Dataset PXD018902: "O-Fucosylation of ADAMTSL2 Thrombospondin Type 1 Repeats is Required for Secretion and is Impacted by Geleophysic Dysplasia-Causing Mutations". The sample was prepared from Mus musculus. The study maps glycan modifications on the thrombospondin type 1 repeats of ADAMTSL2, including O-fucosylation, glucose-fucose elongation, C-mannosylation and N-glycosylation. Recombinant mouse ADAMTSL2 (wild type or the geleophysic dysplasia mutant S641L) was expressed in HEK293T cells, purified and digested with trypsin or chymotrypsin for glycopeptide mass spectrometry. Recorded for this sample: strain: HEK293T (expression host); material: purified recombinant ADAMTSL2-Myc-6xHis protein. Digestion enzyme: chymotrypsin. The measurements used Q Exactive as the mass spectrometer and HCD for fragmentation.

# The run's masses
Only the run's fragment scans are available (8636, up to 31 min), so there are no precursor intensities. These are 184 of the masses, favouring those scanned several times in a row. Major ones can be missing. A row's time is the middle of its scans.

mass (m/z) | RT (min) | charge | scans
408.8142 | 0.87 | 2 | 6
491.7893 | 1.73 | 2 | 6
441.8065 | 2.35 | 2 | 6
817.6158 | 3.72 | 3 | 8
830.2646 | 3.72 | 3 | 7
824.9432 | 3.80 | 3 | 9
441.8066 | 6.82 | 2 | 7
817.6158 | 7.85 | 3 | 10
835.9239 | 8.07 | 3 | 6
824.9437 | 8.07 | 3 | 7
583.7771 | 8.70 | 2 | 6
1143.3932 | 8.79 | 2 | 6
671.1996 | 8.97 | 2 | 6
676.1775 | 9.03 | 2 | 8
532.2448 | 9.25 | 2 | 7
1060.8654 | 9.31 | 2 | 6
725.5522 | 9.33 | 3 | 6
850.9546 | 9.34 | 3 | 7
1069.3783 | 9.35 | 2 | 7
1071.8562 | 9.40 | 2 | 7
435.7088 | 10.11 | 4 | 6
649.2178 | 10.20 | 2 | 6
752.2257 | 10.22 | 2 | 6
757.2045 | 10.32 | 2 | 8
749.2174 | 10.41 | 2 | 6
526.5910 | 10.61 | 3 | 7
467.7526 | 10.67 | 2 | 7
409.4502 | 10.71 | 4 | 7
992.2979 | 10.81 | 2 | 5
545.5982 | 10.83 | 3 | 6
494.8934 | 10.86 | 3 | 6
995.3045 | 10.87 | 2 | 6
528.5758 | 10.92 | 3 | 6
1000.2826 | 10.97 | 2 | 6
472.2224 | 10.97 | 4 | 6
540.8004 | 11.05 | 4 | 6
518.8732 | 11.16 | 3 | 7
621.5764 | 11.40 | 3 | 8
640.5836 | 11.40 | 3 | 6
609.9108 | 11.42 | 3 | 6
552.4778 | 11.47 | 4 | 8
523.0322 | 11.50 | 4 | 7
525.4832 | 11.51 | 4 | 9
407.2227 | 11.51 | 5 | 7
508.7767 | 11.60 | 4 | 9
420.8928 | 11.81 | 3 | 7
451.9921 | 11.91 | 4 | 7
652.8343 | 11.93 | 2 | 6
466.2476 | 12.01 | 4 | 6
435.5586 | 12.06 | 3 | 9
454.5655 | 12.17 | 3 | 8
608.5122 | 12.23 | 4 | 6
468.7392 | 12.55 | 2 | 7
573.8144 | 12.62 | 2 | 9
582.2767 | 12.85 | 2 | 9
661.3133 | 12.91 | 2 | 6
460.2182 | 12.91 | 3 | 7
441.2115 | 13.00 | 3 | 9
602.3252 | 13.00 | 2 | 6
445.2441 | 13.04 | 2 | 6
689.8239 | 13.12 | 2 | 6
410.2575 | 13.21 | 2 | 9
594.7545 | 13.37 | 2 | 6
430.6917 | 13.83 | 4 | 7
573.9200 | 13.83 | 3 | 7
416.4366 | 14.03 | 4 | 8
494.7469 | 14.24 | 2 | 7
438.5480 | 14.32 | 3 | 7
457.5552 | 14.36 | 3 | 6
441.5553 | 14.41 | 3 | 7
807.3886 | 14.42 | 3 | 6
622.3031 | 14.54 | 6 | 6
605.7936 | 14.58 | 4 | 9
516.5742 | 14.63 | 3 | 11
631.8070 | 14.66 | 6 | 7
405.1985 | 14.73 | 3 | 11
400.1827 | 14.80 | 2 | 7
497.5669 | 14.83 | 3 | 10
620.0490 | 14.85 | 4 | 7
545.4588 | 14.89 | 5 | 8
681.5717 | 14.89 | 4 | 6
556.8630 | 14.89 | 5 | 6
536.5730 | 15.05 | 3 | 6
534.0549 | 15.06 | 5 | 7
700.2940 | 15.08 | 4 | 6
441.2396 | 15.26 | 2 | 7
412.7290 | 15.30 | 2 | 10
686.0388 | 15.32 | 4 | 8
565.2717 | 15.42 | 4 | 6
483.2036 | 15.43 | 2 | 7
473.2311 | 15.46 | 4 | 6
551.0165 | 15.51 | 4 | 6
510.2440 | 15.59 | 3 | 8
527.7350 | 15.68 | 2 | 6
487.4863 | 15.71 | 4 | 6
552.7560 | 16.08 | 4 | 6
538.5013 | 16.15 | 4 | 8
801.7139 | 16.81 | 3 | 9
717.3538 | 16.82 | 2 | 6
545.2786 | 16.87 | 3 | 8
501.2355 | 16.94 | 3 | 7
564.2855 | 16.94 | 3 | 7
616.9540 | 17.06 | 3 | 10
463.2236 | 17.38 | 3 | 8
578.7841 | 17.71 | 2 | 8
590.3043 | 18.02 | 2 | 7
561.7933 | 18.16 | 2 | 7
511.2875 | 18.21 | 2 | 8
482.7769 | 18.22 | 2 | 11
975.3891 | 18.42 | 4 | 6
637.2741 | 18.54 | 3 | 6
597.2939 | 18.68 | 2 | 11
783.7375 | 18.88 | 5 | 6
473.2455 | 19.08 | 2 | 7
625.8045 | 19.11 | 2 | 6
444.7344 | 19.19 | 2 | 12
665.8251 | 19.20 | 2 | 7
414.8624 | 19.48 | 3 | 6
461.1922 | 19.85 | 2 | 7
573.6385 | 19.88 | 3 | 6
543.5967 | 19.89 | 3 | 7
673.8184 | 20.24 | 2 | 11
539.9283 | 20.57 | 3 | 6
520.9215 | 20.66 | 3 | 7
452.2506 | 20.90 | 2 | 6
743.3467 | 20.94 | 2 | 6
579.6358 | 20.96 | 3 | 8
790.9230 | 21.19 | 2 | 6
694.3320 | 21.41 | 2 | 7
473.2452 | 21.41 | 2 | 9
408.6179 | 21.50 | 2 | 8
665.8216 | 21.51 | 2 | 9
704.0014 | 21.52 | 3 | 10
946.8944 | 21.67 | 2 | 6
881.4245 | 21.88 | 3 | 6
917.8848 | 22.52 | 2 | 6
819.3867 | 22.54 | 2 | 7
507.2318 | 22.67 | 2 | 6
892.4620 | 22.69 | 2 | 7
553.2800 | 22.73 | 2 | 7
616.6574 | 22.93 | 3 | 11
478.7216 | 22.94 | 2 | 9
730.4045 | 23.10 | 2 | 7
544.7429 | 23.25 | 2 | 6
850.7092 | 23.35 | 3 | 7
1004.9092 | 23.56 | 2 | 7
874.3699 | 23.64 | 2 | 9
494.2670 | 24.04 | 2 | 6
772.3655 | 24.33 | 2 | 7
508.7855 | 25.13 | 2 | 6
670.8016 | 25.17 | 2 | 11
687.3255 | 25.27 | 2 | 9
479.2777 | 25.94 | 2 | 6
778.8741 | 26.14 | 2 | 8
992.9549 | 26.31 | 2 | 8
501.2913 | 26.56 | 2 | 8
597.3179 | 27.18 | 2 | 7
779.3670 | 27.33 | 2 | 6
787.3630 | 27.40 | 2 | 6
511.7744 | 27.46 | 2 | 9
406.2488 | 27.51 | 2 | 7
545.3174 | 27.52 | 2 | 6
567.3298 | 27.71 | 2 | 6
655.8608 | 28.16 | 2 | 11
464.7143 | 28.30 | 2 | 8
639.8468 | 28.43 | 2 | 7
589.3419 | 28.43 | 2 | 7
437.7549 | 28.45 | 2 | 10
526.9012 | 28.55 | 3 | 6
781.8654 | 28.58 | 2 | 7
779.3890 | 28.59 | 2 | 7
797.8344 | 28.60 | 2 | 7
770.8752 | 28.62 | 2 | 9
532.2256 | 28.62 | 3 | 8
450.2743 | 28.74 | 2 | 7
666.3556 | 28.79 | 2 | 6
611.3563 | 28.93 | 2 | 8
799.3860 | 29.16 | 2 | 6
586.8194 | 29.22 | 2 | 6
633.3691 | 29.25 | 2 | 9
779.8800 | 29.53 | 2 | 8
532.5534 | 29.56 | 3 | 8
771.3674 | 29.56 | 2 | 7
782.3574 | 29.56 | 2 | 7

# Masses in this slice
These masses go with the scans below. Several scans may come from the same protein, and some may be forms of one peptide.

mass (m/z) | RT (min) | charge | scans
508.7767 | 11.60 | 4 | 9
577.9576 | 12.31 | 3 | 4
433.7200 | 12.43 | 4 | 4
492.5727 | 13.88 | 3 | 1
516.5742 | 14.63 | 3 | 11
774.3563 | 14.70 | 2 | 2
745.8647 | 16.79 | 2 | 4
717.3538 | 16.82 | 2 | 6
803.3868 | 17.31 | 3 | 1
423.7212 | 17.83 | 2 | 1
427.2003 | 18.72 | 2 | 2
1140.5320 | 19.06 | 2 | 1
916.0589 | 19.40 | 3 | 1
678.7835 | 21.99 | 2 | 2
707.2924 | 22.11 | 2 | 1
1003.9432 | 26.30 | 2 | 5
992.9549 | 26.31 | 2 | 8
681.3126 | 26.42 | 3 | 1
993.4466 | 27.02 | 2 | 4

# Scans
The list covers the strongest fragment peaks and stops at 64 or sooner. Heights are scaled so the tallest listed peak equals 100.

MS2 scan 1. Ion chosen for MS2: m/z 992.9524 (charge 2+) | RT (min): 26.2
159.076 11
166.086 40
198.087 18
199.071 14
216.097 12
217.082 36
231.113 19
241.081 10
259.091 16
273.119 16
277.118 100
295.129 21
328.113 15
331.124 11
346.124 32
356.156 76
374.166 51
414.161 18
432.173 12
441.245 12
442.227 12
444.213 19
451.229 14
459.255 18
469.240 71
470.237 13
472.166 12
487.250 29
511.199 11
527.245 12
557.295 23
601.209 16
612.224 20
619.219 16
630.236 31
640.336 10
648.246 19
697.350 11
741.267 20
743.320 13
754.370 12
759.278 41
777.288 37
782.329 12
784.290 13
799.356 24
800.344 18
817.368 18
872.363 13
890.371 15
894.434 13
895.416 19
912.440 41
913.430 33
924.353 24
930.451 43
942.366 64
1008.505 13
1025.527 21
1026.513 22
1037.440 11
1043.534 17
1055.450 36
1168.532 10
Best match: SANTISDQLLGTGSESEEF
How sure: 0.99
Source protein: ADAMTS-like protein 2 (Adamtsl2, Q7TSK7)
Fragment annotation:
159.076 → b2
166.086 → y1
198.087 → int(NT-H2O)
199.071 → int(SE-H2O)
216.097 → int(NT)
217.082 → int(SE)
241.081 → int(EE-H2O)
259.091 → int(EE)
273.119 → b3
277.118 → y2-H2O
295.129 → y2
328.113 → int(ESE-H2O)
331.124 → int(SDQ)
346.124 → int(ESE)
356.156 → b4-H2O
374.166 → b4
459.255 → a5
469.240 → b5-H2O
487.250 → b5
511.199 → y4
784.290 → y7
799.356 → b8-H2O
800.344 → b8-NH3
817.368 → b8
912.440 → b9-H2O
913.430 → b9-NH3
924.353 → y9-H2O
930.451 → b9
942.366 → y9
1025.527 → b10-H2O
1026.513 → b10-NH3
1037.440 → y10-H2O
1043.534 → b10
1055.450 → y10
1168.532 → y11

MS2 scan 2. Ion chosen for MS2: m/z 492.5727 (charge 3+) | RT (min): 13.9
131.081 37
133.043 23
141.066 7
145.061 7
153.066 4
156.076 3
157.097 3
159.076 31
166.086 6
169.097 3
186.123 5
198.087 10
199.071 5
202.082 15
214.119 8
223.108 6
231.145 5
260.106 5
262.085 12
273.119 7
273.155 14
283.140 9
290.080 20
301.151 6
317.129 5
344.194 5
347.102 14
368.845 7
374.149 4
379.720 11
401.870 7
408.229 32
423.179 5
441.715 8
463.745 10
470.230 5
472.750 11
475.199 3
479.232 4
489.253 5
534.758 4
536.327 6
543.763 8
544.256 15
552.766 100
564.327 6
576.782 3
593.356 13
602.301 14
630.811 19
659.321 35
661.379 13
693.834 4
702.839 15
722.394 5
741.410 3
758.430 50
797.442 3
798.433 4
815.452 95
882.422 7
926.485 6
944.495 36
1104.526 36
Best match: ASGGVC(+57.02)EGPPRGKGF
How sure: 0.99
Source protein: ADAMTS-like protein 2 (Adamtsl2, Q7TSK7)
Fragment annotation:
131.081 → a2
133.043 → Imm-C(cam)
141.066 → b2-H2O
145.061 → int(SG)
157.097 → int(GV)
159.076 → b2
166.086 → y1
186.123 → int(GK)
198.087 → b3-H2O
202.082 → int(SGG)
214.119 → int(GGV)
223.108 → y2
260.106 → int(VC(+57.02))
262.085 → int(C(+57.02)E-CO)
273.119 → b4
290.080 → int(C(+57.02)E)
301.151 → int(SGGV)
317.129 → int(GVC(+57.02))
347.102 → int(C(+57.02)EG)
374.149 → int(GGVC(+57.02))
379.720 → y7++
463.745 → y9-H2O++
472.750 → y9++
536.327 → int(PPRGK)
543.763 → y10-H2O++
544.256 → y10-NH3++
552.766 → y10++
564.327 → y5
593.356 → int(PPRGKG)
602.301 → y11++
630.811 → y12++
659.321 → y13++
661.379 → y6
693.834 → y14-H2O++
702.839 → y14++
741.410 → y7-NH3
758.430 → y7
798.433 → y8-NH3
815.452 → y8
926.485 → y9-H2O
944.495 → y9
1104.526 → y10

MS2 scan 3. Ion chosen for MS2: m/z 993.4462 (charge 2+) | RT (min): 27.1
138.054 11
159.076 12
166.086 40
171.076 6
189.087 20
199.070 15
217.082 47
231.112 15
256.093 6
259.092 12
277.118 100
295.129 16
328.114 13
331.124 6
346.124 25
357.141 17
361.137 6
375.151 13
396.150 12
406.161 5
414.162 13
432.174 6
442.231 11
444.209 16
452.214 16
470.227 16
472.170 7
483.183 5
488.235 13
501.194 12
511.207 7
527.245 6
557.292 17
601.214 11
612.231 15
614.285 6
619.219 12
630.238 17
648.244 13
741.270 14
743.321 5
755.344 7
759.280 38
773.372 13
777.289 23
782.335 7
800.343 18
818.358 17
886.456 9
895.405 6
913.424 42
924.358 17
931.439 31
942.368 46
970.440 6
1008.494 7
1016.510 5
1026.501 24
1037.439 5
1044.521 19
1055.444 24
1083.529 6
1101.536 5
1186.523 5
Against scan 1, the neutral mass is about 0.99 Da heavier. The peaks in common include scan 1's b2, y1, y2, y4, y9 and y10. Shifted by that mass: scan 1's b4 to 375.151, b5 to 488.235, b8 to 818.358, b9 to 931.439, b10 to 1044.521.
Best match: SAN(+0.98)TISDQLLGTGSESEEF
How sure: 0.95
Source protein: ADAMTS-like protein 2 (Adamtsl2, Q7TSK7)
Fragment annotation:
159.076 → b2
166.086 → y1
189.087 → int(N(+0.98)T-CO)
199.070 → int(N(+0.98)T-H2O)
217.082 → int(N(+0.98)T)
256.093 → b3-H2O
259.092 → int(EE)
277.118 → y2-H2O
295.129 → y2
328.114 → int(ESE-H2O)
331.124 → int(SDQ)
346.124 → int(ESE)
357.141 → b4-H2O
361.137 → int(GSES)
375.151 → b4
406.161 → y3-H2O
444.209 → int(ISDQ)
470.227 → b5-H2O
488.235 → b5
511.207 → y4
800.343 → b8-H2O
818.358 → b8
913.424 → b9-H2O
924.358 → y9-H2O
931.439 → b9
942.368 → y9
1026.501 → b10-H2O
1037.439 → y10-H2O
1044.521 → b10
1055.444 → y10
1083.529 → b11-H2O
1101.536 → b11

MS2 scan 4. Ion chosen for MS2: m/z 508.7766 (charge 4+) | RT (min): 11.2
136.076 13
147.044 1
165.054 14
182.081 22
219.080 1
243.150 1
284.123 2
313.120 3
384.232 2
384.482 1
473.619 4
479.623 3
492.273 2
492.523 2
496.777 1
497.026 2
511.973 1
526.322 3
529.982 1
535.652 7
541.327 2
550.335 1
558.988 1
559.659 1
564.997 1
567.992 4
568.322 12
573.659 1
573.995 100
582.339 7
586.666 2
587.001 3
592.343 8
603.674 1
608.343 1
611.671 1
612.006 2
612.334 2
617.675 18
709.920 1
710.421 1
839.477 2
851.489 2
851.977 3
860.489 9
Best match: ARTRPKARKQGVSPADMY
How sure: 0.90
Source protein: ADAMTS-like protein 2 (Adamtsl2, Q7TSK7)
Fragment annotation:
136.076 → Imm-Y
182.081 → y1
243.150 → b4++
284.123 → int(PAD)
313.120 → y2
479.623 → b13+++
511.973 → b14+++
535.652 → b15+++
573.995 → b16+++
617.675 → b17+++
709.920 → b13-H2O++
710.421 → b13-NH3++
851.489 → b16-H2O++
851.977 → b16-NH3++
860.489 → b16++

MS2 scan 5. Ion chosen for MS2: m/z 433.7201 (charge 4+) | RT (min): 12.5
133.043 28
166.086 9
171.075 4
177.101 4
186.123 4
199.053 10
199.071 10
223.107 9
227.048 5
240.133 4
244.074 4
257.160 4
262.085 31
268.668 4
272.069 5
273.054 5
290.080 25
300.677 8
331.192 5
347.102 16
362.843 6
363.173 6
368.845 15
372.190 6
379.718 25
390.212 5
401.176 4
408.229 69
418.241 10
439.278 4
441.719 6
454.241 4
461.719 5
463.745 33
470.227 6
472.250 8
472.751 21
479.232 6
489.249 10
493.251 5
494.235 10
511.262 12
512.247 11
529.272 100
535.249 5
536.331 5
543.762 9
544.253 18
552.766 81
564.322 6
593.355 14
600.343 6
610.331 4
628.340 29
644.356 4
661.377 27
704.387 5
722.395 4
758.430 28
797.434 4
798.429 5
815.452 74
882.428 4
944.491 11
Against scan 2, this peptide measures about 256.16 Da heavier. Shared peaks include that scan's y5, y6, y7, y7++, y8, y9, y9++ and y10++. Shifted by that mass: that scan's b4 to 529.272 (b6 here).
Best match: KQASGGVC(+57.02)EGPPRGKGF
How sure: 0.99
Source protein: ADAMTS-like protein 2 (Adamtsl2, Q7TSK7)
Fragment annotation:
133.043 → Imm-C(cam)
166.086 → y1
186.123 → int(GK)
223.107 → y2
240.133 → b2-NH3
257.160 → b2
262.085 → int(C(+57.02)E-CO)
272.069 → int(C(+57.02)E-H2O)
290.080 → int(C(+57.02)E)
331.192 → y6++
347.102 → int(C(+57.02)EG)
368.845 → y10+++
379.718 → y7++
390.212 → y4-H2O
439.278 → int(PRGK)
454.241 → b5-H2O
463.745 → y9-H2O++
472.250 → b5
472.751 → y9++
511.262 → b6-H2O
512.247 → b6-NH3
529.272 → b6
536.331 → int(PPRGK)
543.762 → y10-H2O++
544.253 → y10-NH3++
552.766 → y10++
564.322 → y5
593.355 → int(PPRGKG)
600.343 → a7
610.331 → b7-H2O
628.340 → b7
644.356 → y6-NH3
661.377 → y6
758.430 → y7
798.429 → y8-NH3
815.452 → y8
944.491 → y9

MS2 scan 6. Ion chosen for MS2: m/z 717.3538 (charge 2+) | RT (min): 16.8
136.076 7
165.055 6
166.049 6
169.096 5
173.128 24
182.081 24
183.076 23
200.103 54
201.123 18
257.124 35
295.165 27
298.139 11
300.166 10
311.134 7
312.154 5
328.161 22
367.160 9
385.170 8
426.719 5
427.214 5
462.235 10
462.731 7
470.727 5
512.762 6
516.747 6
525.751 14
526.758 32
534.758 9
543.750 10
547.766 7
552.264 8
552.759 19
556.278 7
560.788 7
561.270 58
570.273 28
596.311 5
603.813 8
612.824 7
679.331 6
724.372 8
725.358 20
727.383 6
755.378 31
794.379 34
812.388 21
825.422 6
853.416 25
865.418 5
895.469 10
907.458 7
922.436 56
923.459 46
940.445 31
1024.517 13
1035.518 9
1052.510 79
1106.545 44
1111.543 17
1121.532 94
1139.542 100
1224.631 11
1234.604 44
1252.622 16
Best match: AQGAPRSSPAESLY
How sure: 0.99
Source protein: ADAMTS-like protein 2 (Adamtsl2, Q7TSK7)
Fragment annotation:
136.076 → Imm-Y
169.096 → int(AP)
173.128 → int(SL-CO)
182.081 → y1
183.076 → b2-NH3
200.103 → b2
201.123 → int(SL)
257.124 → b3
295.165 → y2
298.139 → int(PAE)
300.166 → a4
311.134 → b4-NH3
328.161 → b4
385.170 → int(SPAE)
426.719 → b9++
462.235 → b10++
526.758 → b11++
561.270 → b12-H2O++
570.273 → b12++
596.311 → int(PRSSPA)
679.331 → y6
727.383 → a8
755.378 → b8
895.469 → a10
923.459 → b10
1024.517 → a11
1052.510 → b11
1106.545 → y10
1111.543 → a12
1121.532 → b12-H2O
1139.542 → b12
1224.631 → a13
1234.604 → y12
1252.622 → b13

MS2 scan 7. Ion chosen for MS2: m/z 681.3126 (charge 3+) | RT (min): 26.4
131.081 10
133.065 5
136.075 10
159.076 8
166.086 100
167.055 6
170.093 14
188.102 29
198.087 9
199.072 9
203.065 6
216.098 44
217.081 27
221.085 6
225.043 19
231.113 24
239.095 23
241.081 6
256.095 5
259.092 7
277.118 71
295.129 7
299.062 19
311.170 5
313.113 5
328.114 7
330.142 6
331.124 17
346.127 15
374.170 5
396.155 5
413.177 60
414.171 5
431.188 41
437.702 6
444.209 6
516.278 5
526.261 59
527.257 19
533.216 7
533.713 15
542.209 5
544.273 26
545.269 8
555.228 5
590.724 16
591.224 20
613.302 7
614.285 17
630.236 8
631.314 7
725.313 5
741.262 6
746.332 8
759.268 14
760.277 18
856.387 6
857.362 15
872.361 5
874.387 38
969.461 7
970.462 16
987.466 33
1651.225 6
Compared with scan 1, the neutral mass is about 57.03 Da heavier. Recurring here: that scan's y1 and y2. Shifted by that mass: that scan's b2 to 216.098, b3 to 330.142, b4 to 431.188, b5 to 544.273, b8 to 874.387.
Best match: (+57.02)-SANTISDQLLGTGSESEEF
How sure: 0.75
Alternative assignments: none of these 0.25
Source protein: ADAMTS-like protein 2 (Adamtsl2, Q7TSK7), if the peptide is right
Fragment annotation:
131.081 → int(GT-CO)
159.076 → int(GT)
166.086 → y1
188.102 → a2
198.087 → b2-H2O
199.072 → int(SE-H2O)
203.065 → int(SD)
216.098 → b2
217.081 → int(SE)
241.081 → int(EE-H2O)
259.092 → int(EE)
277.118 → y2-H2O
295.129 → y2
313.113 → b3-NH3
328.114 → int(ESE-H2O)
330.142 → b3
331.124 → int(SDQ)
346.127 → int(ESE)
413.177 → b4-H2O
431.188 → b4
444.209 → int(ISDQ)
516.278 → a5
526.261 → b5-H2O
544.273 → b5
614.285 → b6-NH3
746.332 → b7
856.387 → b8-H2O
857.362 → b8-NH3
874.387 → b8
969.461 → b9-H2O
987.466 → b9

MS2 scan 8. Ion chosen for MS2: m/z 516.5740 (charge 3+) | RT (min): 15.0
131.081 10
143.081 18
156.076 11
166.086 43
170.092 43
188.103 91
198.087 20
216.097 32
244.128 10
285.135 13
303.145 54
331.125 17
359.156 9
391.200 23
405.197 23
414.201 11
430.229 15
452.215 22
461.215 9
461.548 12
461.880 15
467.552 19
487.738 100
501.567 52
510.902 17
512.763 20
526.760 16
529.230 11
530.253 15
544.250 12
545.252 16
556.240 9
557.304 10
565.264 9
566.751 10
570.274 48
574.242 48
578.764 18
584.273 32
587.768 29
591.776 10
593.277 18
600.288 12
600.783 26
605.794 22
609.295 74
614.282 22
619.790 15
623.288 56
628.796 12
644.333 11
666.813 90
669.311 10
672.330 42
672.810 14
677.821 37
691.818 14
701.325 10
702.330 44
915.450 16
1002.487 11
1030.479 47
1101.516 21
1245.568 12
Best match: (+57.02)-SADKDDREISAHF
How sure: 0.85
Alternative assignments: none of these 0.15
Source protein: ADAMTS-like protein 2 (Adamtsl2, Q7TSK7)
Fragment annotation:
166.086 → y1
188.103 → a2
198.087 → b2-H2O
216.097 → b2
244.128 → int(DK)
285.135 → y2-H2O
303.145 → y2
331.125 → b3
359.156 → int(DKD)
430.229 → y7++
461.215 → y4
487.738 → y8++
510.902 → prec-NH3+++
544.250 → b9++
545.252 → y9++
556.240 → b5-H2O
574.242 → b5
578.764 → b10-H2O++
587.768 → b10++
600.288 → y10-H2O++
600.783 → y10-NH3++
609.295 → y10++
614.282 → b11-H2O++
623.288 → b11++
666.813 → y11++
691.818 → b12++
702.330 → y12++
1245.568 → b11

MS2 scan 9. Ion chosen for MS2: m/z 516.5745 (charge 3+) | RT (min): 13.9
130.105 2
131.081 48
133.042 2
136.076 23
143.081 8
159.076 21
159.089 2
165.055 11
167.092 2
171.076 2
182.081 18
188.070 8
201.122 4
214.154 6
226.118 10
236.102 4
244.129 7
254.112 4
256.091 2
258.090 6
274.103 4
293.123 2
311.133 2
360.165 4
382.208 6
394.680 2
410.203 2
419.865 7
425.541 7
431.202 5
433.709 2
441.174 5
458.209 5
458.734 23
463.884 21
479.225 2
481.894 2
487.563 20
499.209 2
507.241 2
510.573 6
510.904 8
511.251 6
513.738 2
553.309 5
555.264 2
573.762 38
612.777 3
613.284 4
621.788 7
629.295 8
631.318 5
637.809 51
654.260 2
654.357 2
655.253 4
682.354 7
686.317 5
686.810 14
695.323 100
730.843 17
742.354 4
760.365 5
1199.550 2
Best match: SADKDDREISAH(+57.02)F
How sure: 0.75
Alternative assignments: none of these 0.25
Source protein: ADAMTS-like protein 2 (Adamtsl2, Q7TSK7), if the peptide is right
Fragment annotation:
131.081 → a2
159.076 → b2
201.122 → int(IS)
244.129 → int(DK)
256.091 → b3-H2O
274.103 → b3
360.165 → y2
394.680 → b7++
425.541 → y10+++
431.202 → y3
458.734 → y7++
463.884 → y11+++
487.563 → y12+++
499.209 → b5-H2O
507.241 → y8-H2O++
510.573 → prec-H2O+++
510.904 → prec-NH3+++
573.762 → y9++
629.295 → y10-NH3++
631.318 → y5
637.809 → y10++
686.317 → y11-H2O++
686.810 → y11-NH3++
695.323 → y11++
730.843 → y12++
742.354 → y6-H2O
760.365 → y6

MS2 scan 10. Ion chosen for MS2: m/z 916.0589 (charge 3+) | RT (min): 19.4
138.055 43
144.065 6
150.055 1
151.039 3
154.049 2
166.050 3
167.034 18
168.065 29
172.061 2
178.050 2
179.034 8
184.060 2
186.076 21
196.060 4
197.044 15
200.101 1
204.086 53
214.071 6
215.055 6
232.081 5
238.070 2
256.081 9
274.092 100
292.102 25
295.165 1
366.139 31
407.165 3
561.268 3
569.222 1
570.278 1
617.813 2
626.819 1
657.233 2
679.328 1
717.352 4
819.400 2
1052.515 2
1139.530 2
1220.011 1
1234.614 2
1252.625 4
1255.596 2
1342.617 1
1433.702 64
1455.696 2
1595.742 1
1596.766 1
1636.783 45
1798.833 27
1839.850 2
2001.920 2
Best match: none found

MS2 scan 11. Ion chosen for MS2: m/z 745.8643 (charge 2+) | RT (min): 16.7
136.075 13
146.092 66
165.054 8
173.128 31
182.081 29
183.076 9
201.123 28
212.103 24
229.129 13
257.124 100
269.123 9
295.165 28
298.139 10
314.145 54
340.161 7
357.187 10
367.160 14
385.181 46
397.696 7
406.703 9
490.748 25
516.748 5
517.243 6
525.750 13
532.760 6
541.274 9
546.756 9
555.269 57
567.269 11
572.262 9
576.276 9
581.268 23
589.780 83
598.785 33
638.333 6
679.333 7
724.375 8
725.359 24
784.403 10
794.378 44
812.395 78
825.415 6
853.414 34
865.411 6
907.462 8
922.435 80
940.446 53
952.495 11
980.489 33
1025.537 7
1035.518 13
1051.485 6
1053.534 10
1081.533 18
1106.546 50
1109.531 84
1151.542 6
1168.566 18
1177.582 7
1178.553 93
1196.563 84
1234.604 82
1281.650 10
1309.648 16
Compared with scan 6, the neutral mass is about 57.02 Da heavier. Recurring here: scan 6's y1, y2, y6, y10 and y12. Shifted by that mass: that scan's b2 to 257.124, b3 to 314.145, b4 to 385.181, b8 to 812.395, b10 to 980.489.
Best match: (+57.02)-AQGAPRSSPAESLY
How sure: 0.75
Alternative assignments: none of these 0.25
Source protein: ADAMTS-like protein 2 (Adamtsl2, Q7TSK7), if the peptide is right
Fragment annotation:
136.075 → Imm-Y
173.128 → int(SL-CO)
182.081 → y1
201.123 → int(SL)
229.129 → a2
257.124 → b2
295.165 → y2
298.139 → int(PAE)
314.145 → b3
357.187 → a4
385.181 → b4
397.696 → b8-H2O++
406.703 → b8++
490.748 → b10++
546.756 → b11-NH3++
555.269 → b11++
589.780 → b12-H2O++
598.785 → b12++
638.333 → b6
679.333 → y6
784.403 → a8
812.395 → b8
952.495 → a10
980.489 → b10
1081.533 → a11
1106.546 → y10
1109.531 → b11
1168.566 → a12
1177.582 → y11
1178.553 → b12-H2O
1196.563 → b12
1234.604 → y12
1281.650 → a13
1309.648 → b13

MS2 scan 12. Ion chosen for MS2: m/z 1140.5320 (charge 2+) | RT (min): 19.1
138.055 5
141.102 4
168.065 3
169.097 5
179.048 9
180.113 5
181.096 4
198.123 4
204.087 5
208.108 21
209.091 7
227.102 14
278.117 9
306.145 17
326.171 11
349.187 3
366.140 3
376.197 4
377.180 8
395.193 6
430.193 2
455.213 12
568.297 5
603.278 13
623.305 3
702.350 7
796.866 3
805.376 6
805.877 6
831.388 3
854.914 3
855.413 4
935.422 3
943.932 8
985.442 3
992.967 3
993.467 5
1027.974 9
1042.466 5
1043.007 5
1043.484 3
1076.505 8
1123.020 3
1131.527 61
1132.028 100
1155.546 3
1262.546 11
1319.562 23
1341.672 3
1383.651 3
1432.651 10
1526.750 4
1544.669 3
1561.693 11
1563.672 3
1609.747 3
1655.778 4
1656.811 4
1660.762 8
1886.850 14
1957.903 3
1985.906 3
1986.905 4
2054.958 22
Best match: QPPAPEVELGPSRGQESNEVC(+57.02)
How sure: 0.99
Source protein: ADAMTS-like protein 2 (Adamtsl2, Q7TSK7)
Fragment annotation:
141.102 → int(PA-CO)
169.097 → int(PA)
179.048 → y1
198.123 → a2
208.108 → b2-H2O
209.091 → b2-NH3
227.102 → int(PE)
278.117 → y2
306.145 → b3-NH3
326.171 → int(PEV)
376.197 → b4-H2O
377.180 → b4-NH3
395.193 → int(PAPE)
430.193 → int(SNEV)
455.213 → int(PEVE)
568.297 → int(PEVEL)
603.278 → b6-NH3
623.305 → int(PAPEVE)
702.350 → b7-NH3
831.388 → b8-NH3
935.422 → y17-NH3++
943.932 → y17++
992.967 → b19-H2O++
993.467 → b19-NH3++
1027.974 → y19++
1043.007 → b20-NH3++
1076.505 → y20++
1131.527 → prec-H2O++
1132.028 → prec-NH3++
1262.546 → y11
1319.562 → y12
1341.672 → b13-NH3
1432.651 → y13
1526.750 → b15-NH3
1544.669 → y14-NH3
1561.693 → y14
1660.762 → y15
1886.850 → y17
1957.903 → y18
1985.906 → b19-NH3
1986.905 → b19-NH3 iso1
2054.958 → y19

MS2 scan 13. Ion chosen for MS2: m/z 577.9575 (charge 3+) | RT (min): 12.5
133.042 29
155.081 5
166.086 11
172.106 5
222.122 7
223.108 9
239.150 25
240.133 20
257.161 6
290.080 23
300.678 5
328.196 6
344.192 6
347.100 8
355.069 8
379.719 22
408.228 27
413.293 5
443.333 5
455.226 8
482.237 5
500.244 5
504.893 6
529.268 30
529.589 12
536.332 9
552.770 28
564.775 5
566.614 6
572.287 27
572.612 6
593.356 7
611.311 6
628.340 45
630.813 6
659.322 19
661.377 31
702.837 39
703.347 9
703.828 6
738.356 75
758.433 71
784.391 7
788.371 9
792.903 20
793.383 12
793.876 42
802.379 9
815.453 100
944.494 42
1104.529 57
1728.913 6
The same neutral mass as scan 5, at another charge and at about the same time. Recurring here: scan 5's y1, y2, y6, y7, y7++, y8, y9 and y10++.
Best match: KQASGGVC(+57.02)EGPPRGKGF
How sure: 0.99
Source protein: ADAMTS-like protein 2 (Adamtsl2, Q7TSK7)
Fragment annotation:
133.042 → Imm-C(cam)
155.081 → int(GP)
166.086 → y1
223.108 → y2
239.150 → b2-H2O
240.133 → b2-NH3
257.161 → b2
290.080 → int(C(+57.02)E)
328.196 → b3
347.100 → int(C(+57.02)EG)
379.719 → y7++
408.228 → y4
455.226 → b5-NH3
529.268 → b6
536.332 → int(PPRGK)
552.770 → y10++
572.287 → prec-NH3+++
611.311 → b7-NH3
628.340 → b7
630.813 → y12++
659.322 → y13++
661.377 → y6
702.837 → y14++
738.356 → y15++
758.433 → y7
788.371 → b8
793.383 → y16-H2O++
793.876 → y16-NH3++
802.379 → y16++
815.453 → y8
944.494 → y9
1104.529 → y10

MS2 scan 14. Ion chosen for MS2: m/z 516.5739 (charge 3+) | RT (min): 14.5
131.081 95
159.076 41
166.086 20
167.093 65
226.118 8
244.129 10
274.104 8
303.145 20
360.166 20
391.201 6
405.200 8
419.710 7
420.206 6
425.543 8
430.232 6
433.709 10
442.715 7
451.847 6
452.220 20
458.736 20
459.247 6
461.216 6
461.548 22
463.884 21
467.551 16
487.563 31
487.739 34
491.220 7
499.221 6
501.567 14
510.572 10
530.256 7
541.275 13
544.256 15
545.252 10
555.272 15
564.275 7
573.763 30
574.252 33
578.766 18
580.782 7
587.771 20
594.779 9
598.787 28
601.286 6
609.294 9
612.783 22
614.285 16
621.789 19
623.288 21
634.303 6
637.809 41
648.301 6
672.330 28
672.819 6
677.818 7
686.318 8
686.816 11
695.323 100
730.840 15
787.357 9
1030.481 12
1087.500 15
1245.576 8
Best match: SADK(+57.02)DDREISAHF
How sure: 0.45
Alternative assignments: SADKD(+57.02)DREISAHF 0.20; none of these 0.35
The peaks do not settle the modification site.
Source protein: ADAMTS-like protein 2 (Adamtsl2, Q7TSK7), if the peptide is right
Fragment annotation, taking the likeliest candidate:
131.081 → a2
159.076 → b2
166.086 → y1
274.104 → b3
303.145 → y2
425.543 → y10+++
461.216 → y4
463.884 → y11+++
487.563 → y12+++
487.739 → y8++
510.572 → prec-H2O+++
544.256 → b9++
545.252 → y9++
574.252 → b5
578.766 → b10-H2O++
587.771 → b10++
614.285 → b11-H2O++
623.288 → b11++
637.809 → y10++
686.318 → y11-H2O++
686.816 → y11-NH3++
695.323 → y11++
730.840 → y12++
1087.500 → b9
1245.576 → b11

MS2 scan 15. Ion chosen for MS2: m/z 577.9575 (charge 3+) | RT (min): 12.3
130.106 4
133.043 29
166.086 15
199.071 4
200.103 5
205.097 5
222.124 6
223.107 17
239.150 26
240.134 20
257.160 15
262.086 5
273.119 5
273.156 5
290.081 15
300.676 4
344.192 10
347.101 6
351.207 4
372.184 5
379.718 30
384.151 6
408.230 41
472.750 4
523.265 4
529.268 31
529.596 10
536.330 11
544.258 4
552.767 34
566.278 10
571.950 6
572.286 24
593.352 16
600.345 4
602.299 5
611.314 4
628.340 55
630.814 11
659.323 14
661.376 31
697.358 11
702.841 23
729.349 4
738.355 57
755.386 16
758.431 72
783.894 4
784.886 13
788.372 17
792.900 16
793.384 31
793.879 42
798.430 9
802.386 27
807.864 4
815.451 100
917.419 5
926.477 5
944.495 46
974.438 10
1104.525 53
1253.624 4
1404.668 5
The same precursor as scan 13 and at about the same time. Recurring here: that scan's y9, y10, y10++, y12++, y13++, y14++, y15++ and y16++.
Best match: KQASGGVC(+57.02)EGPPRGKGF
How sure: 0.99
Source protein: ADAMTS-like protein 2 (Adamtsl2, Q7TSK7)
Fragment annotation:
133.043 → Imm-C(cam)
166.086 → y1
200.103 → int(QA)
205.097 → y2-H2O
223.107 → y2
239.150 → b2-H2O
240.134 → b2-NH3
257.160 → b2
262.086 → int(C(+57.02)E-CO)
273.119 → int(ASGG)
290.081 → int(C(+57.02)E)
347.101 → int(C(+57.02)EG)
351.207 → y3
379.718 → y7++
408.230 → y4
472.750 → y9++
529.268 → b6
536.330 → int(PPRGK)
544.258 → y10-NH3++
552.767 → y10++
571.950 → prec-H2O+++
572.286 → prec-NH3+++
593.352 → int(PPRGKG)
600.345 → a7
602.299 → y11++
611.314 → b7-NH3
628.340 → b7
630.814 → y12++
659.323 → y13++
661.376 → y6
702.841 → y14++
729.349 → y15-H2O++
738.355 → y15++
755.386 → b15++
758.431 → y7
783.894 → b16++
788.372 → b8
793.384 → y16-H2O++
793.879 → y16-NH3++
798.430 → y8-NH3
802.386 → y16++
815.451 → y8
917.419 → b9
926.477 → y9-H2O
944.495 → y9
974.438 → b10
1104.525 → y10
1404.668 → y14

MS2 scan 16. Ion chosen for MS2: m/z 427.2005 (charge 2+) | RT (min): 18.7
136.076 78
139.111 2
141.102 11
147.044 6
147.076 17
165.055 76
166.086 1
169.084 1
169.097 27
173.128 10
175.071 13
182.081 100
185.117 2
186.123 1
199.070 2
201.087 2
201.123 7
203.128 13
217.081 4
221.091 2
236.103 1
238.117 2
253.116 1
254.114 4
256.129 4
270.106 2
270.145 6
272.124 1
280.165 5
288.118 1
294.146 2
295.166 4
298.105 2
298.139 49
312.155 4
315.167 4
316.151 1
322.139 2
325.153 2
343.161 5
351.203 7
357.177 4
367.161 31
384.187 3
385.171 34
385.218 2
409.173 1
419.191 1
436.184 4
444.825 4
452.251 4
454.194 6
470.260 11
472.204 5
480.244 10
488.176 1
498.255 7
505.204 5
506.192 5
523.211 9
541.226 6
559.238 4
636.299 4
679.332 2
Against scan 6, this peptide measures about 580.31 Da lighter. Shared peaks include that scan's y1, y2 and y6. Moved by the same mass: scan 6's b8 to 175.071 (b2 here), b10 to 343.161 (b4 here), b11 to 472.204 (b5 here), b12 to 559.238 (b6 here).
Best match: SSPAESLY
How sure: 0.99
Source protein: ADAMTS-like protein 2 (Adamtsl2, Q7TSK7)
Fragment annotation:
136.076 → Imm-Y
147.076 → a2
175.071 → b2
182.081 → y1
238.117 → int(SPA-H2O)
254.114 → b3-H2O
256.129 → int(SPA)
270.106 → int(AES-H2O)
272.124 → b3
288.118 → int(AES)
295.166 → y2
298.139 → int(PAE)
315.167 → a4
325.153 → b4-H2O
343.161 → b4
385.171 → int(SPAE)
454.194 → b5-H2O
472.204 → b5
498.255 → int(PAESL)
541.226 → b6-H2O
559.238 → b6
679.332 → y6

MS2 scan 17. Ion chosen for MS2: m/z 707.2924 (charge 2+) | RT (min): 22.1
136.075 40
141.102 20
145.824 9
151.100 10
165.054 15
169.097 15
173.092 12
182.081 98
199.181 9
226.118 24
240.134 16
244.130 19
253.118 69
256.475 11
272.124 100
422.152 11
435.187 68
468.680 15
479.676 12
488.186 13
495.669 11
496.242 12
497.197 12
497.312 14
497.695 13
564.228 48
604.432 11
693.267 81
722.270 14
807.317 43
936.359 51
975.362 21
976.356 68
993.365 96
Best match: (+57.02)-VDYEENEGPAAY
How sure: 0.75
Alternative assignments: none of these 0.25
Source protein: ADAMTS-like protein 2 (Adamtsl2, Q7TSK7), if the peptide is right
Fragment annotation:
136.075 → Imm-Y
141.102 → int(PA-CO)
169.097 → int(PA)
182.081 → y1
226.118 → int(GPA)
240.134 → int(PAA)
244.130 → a2
253.118 → y2
272.124 → b2
435.187 → b3
564.228 → b4
693.267 → b5
807.317 → b6
936.359 → b7
975.362 → b8-H2O
976.356 → b8-NH3

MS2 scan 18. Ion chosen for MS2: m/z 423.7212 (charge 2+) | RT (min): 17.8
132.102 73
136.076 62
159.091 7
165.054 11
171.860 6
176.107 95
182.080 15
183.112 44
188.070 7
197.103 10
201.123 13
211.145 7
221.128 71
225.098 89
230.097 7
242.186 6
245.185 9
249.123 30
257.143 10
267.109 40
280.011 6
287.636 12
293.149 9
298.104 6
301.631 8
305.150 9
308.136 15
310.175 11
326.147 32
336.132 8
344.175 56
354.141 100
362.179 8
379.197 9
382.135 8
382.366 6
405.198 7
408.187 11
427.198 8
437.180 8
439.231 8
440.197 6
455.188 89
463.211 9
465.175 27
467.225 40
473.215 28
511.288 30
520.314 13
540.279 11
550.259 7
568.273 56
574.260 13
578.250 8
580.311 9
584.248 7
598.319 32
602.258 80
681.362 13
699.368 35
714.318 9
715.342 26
Best match: FTSHELL
How sure: 0.99
Source protein: ADAMTS-like protein 2 (Adamtsl2, Q7TSK7)
Fragment annotation:
132.102 → y1
221.128 → a2
245.185 → y2
249.123 → b2
301.631 → b5++
308.136 → int(TSH-H2O)
326.147 → int(TSH)
336.132 → int(SHE-H2O)
354.141 → int(SHE)
455.188 → int(TSHE)
467.225 → int(SHEL)
473.215 → b4
511.288 → y4
574.260 → a5
580.311 → y5-H2O
584.248 → b5-H2O
598.319 → y5
602.258 → b5
681.362 → y6-H2O
699.368 → y6
715.342 → b6

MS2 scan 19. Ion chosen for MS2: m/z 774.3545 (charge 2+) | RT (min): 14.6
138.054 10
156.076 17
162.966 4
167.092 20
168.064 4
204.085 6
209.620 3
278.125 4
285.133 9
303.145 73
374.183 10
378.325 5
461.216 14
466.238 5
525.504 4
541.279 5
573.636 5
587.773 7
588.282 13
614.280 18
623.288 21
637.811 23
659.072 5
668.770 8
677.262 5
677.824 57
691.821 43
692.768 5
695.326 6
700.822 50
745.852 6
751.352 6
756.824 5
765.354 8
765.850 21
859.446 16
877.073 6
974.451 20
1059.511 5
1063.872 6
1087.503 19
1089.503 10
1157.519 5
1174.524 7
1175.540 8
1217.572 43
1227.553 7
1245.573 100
Same neutral mass as scan 8, at another charge and at about the same time. A modification may sit on another residue here, which would move the fragments between the two sites. The peaks in common include that scan's b10++, b11, b11++, b12++, y2 and y4.
Best match: SADK(+57.02)DDREISAHF
How sure: 0.70
Alternative assignments: none of these 0.30
Source protein: ADAMTS-like protein 2 (Adamtsl2, Q7TSK7), if the peptide is right
Fragment annotation:
285.133 → y2-H2O
303.145 → y2
374.183 → y3
461.216 → y4
587.773 → b10++
614.280 → b11-H2O++
623.288 → b11++
637.811 → y10++
691.821 → b12++
695.326 → y11++
765.354 → prec-H2O++
765.850 → prec-NH3++
859.446 → y7
1059.511 → a9
1087.503 → b9
1089.503 → y9
1157.519 → b10-NH3
1174.524 → b10
1217.572 → a11
1227.553 → b11-H2O
1245.573 → b11

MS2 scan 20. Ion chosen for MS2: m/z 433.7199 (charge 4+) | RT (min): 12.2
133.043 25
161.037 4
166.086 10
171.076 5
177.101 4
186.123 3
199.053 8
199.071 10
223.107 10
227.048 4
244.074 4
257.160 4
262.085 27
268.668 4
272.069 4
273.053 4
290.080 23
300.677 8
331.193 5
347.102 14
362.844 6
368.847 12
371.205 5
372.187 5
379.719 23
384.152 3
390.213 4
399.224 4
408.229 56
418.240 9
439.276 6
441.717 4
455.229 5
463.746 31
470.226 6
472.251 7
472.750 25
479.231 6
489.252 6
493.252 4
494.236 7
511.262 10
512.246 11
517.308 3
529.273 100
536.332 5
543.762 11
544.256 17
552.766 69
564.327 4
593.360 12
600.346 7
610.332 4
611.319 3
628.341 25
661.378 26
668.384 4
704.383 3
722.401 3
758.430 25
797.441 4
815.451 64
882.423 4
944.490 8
Same neutral mass as scan 13, in a different charge state and at about the same time. Shared peaks include scan 13's y1, y2, y6, y7, y7++, y8, y9 and y10++.
Best match: KQASGGVC(+57.02)EGPPRGKGF
How sure: 0.99
Source protein: ADAMTS-like protein 2 (Adamtsl2, Q7TSK7)
Fragment annotation:
133.043 → Imm-C(cam)
166.086 → y1
186.123 → int(GK)
223.107 → y2
257.160 → b2
262.085 → int(C(+57.02)E-CO)
272.069 → int(C(+57.02)E-H2O)
290.080 → int(C(+57.02)E)
331.193 → y6++
347.102 → int(C(+57.02)EG)
368.847 → y10+++
371.205 → y7-NH3++
379.719 → y7++
390.213 → y4-H2O
439.276 → int(PRGK)
455.229 → b5-NH3
463.746 → y9-H2O++
472.251 → b5
472.750 → y9++
511.262 → b6-H2O
512.246 → b6-NH3
529.273 → b6
536.332 → int(PPRGK)
543.762 → y10-H2O++
544.256 → y10-NH3++
552.766 → y10++
564.327 → y5
600.346 → a7
610.332 → b7-H2O
611.319 → b7-NH3
628.341 → b7
661.378 → y6
758.430 → y7
815.451 → y8
944.490 → y9

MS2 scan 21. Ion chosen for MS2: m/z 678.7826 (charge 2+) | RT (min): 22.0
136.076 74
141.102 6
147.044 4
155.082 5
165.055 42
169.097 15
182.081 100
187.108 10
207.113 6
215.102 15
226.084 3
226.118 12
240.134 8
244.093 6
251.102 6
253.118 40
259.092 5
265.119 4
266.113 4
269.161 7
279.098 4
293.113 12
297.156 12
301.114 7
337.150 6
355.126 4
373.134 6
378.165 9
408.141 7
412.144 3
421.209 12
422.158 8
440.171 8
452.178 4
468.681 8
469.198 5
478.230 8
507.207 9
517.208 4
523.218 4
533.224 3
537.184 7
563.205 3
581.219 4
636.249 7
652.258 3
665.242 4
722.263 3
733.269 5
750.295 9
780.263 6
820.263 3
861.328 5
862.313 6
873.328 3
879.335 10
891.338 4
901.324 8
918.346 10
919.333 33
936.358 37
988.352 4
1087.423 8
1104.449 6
Best match: VDYEENEGPAAY
How sure: 0.99
Source protein: ADAMTS-like protein 2 (Adamtsl2, Q7TSK7)
Fragment annotation:
136.076 → Imm-Y
141.102 → int(PA-CO)
155.082 → int(GP)
169.097 → int(PA)
182.081 → y1
187.108 → a2
215.102 → b2
226.084 → int(EN-H2O)
226.118 → int(GPA)
240.134 → int(PAA)
244.093 → int(EN)
251.102 → int(DY-CO)
253.118 → y2
259.092 → int(EE)
265.119 → int(YE-CO)
279.098 → int(DY)
293.113 → int(YE)
297.156 → int(GPAA)
301.114 → int(NEG)
355.126 → int(EEN-H2O)
373.134 → int(EEN)
378.165 → b3
408.141 → int(DYE)
421.209 → y4
422.158 → int(YEE)
478.230 → y5
507.207 → b4
537.184 → int(DYEE)
636.249 → b5
733.269 → b6-NH3
750.295 → b6
861.328 → b7-H2O
862.313 → b7-NH3
879.335 → b7
918.346 → b8-H2O
919.333 → b8-NH3
936.358 → b8
1087.423 → b10-NH3
1104.449 → b10

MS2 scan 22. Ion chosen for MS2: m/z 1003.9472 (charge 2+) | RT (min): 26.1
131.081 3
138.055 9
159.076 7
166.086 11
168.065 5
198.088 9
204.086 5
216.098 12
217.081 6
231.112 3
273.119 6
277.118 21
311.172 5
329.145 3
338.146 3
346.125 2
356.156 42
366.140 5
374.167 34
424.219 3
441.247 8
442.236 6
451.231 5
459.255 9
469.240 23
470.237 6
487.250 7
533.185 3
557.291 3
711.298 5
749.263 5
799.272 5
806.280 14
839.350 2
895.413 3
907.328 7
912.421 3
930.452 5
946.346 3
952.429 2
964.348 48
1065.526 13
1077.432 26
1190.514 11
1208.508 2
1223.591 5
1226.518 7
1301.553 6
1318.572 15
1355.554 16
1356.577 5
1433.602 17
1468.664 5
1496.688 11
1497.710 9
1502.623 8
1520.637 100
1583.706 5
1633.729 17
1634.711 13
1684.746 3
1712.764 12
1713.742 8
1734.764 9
Best match: unassigned

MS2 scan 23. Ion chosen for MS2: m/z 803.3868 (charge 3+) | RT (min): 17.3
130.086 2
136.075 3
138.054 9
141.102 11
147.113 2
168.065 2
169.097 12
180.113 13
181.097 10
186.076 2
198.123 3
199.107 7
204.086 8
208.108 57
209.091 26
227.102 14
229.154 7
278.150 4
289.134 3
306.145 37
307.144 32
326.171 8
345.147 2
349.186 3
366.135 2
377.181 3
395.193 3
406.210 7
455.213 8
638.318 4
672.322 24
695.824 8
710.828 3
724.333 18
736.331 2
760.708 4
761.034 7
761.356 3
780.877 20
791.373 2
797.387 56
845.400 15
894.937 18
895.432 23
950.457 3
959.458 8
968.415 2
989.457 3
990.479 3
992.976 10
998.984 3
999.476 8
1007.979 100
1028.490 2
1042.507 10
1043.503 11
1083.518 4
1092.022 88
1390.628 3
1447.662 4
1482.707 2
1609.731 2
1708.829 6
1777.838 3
Compared with scan 12, this peptide measures about 128.09 Da heavier. Shifted by that mass, divided by the ion's charge: that scan's y1 to 307.144 (y2 here), y2 to 406.210 (y3 here), y11 to 1390.628 (y12 here), y12 to 1447.662 (y13 here), y17++ to 1007.979 (y18++ here).
Best match: QPPAPEVELGPSRGQESNEVC(+57.02)K
How sure: 0.99
Source protein: ADAMTS-like protein 2 (Adamtsl2, Q7TSK7)
Fragment annotation:
130.086 → y1-NH3
141.102 → int(PA-CO)
147.113 → y1
169.097 → int(PA)
198.123 → a2
199.107 → int(PE-CO)
208.108 → b2-H2O
209.091 → b2-NH3
227.102 → int(PE)
289.134 → y2-H2O
306.145 → b3-NH3
307.144 → y2
326.171 → int(PEV)
377.181 → b4-NH3
395.193 → int(PAPE)
406.210 → y3
455.213 → int(PEVE)
695.824 → y12++
724.333 → y13++
736.331 → y6
760.708 → y21+++
780.877 → y14++
797.387 → prec-H2O+++
845.400 → y15++
894.937 → y16++
895.432 → y16++ iso1
950.457 → y17-H2O++
959.458 → y17++
992.976 → b19-H2O++
998.984 → y18-H2O++
999.476 → y18-NH3++
1007.979 → y18++
1042.507 → b20-H2O++
1043.503 → y19++
1083.518 → y20-NH3++
1092.022 → y20++
1390.628 → y12
1447.662 → y13

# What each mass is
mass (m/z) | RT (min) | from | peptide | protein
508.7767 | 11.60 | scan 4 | ARTRPKARKQGVSPADMY | Adamtsl2
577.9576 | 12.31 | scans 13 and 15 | KQASGGVC(+57.02)EGPPRGKGF | Adamtsl2
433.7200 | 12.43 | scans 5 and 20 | KQASGGVC(+57.02)EGPPRGKGF | Adamtsl2
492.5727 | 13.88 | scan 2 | ASGGVC(+57.02)EGPPRGKGF | Adamtsl2
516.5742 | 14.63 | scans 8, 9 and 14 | (+57.02)-SADKDDREISAHF | Adamtsl2
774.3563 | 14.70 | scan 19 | SADK(+57.02)DDREISAHF (uncertain) | Adamtsl2, if the peptide is right
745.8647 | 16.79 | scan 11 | (+57.02)-AQGAPRSSPAESLY (uncertain) | Adamtsl2, if the peptide is right
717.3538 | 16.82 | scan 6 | AQGAPRSSPAESLY | Adamtsl2
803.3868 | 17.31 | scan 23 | QPPAPEVELGPSRGQESNEVC(+57.02)K | Adamtsl2
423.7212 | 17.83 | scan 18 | FTSHELL | Adamtsl2
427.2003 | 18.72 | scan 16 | SSPAESLY | Adamtsl2
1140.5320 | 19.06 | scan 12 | QPPAPEVELGPSRGQESNEVC(+57.02) | Adamtsl2
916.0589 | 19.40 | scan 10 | unknown | -
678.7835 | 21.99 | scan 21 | VDYEENEGPAAY | Adamtsl2
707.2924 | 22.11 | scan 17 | (+57.02)-VDYEENEGPAAY (uncertain) | Adamtsl2, if the peptide is right
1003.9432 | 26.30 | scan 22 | unknown | -
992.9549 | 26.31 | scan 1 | SANTISDQLLGTGSESEEF | Adamtsl2
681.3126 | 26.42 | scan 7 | (+57.02)-SANTISDQLLGTGSESEEF (uncertain) | Adamtsl2, if the peptide is right
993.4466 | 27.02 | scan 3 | SAN(+0.98)TISDQLLGTGSESEEF | Adamtsl2

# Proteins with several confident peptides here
- Scans 1, 2, 3, 4, 5, 6, 8, 12, 13, 15, 16, 18, 20, 21 and 23: 11 peptides of ADAMTS-like protein 2 (Adamtsl2, Q7TSK7). These scans cover residues 394-431, 442-479, 490-515 and 555-572 of its 957 residues. Scans 7, 9, 11, 14, 17 and 19 may belong here too.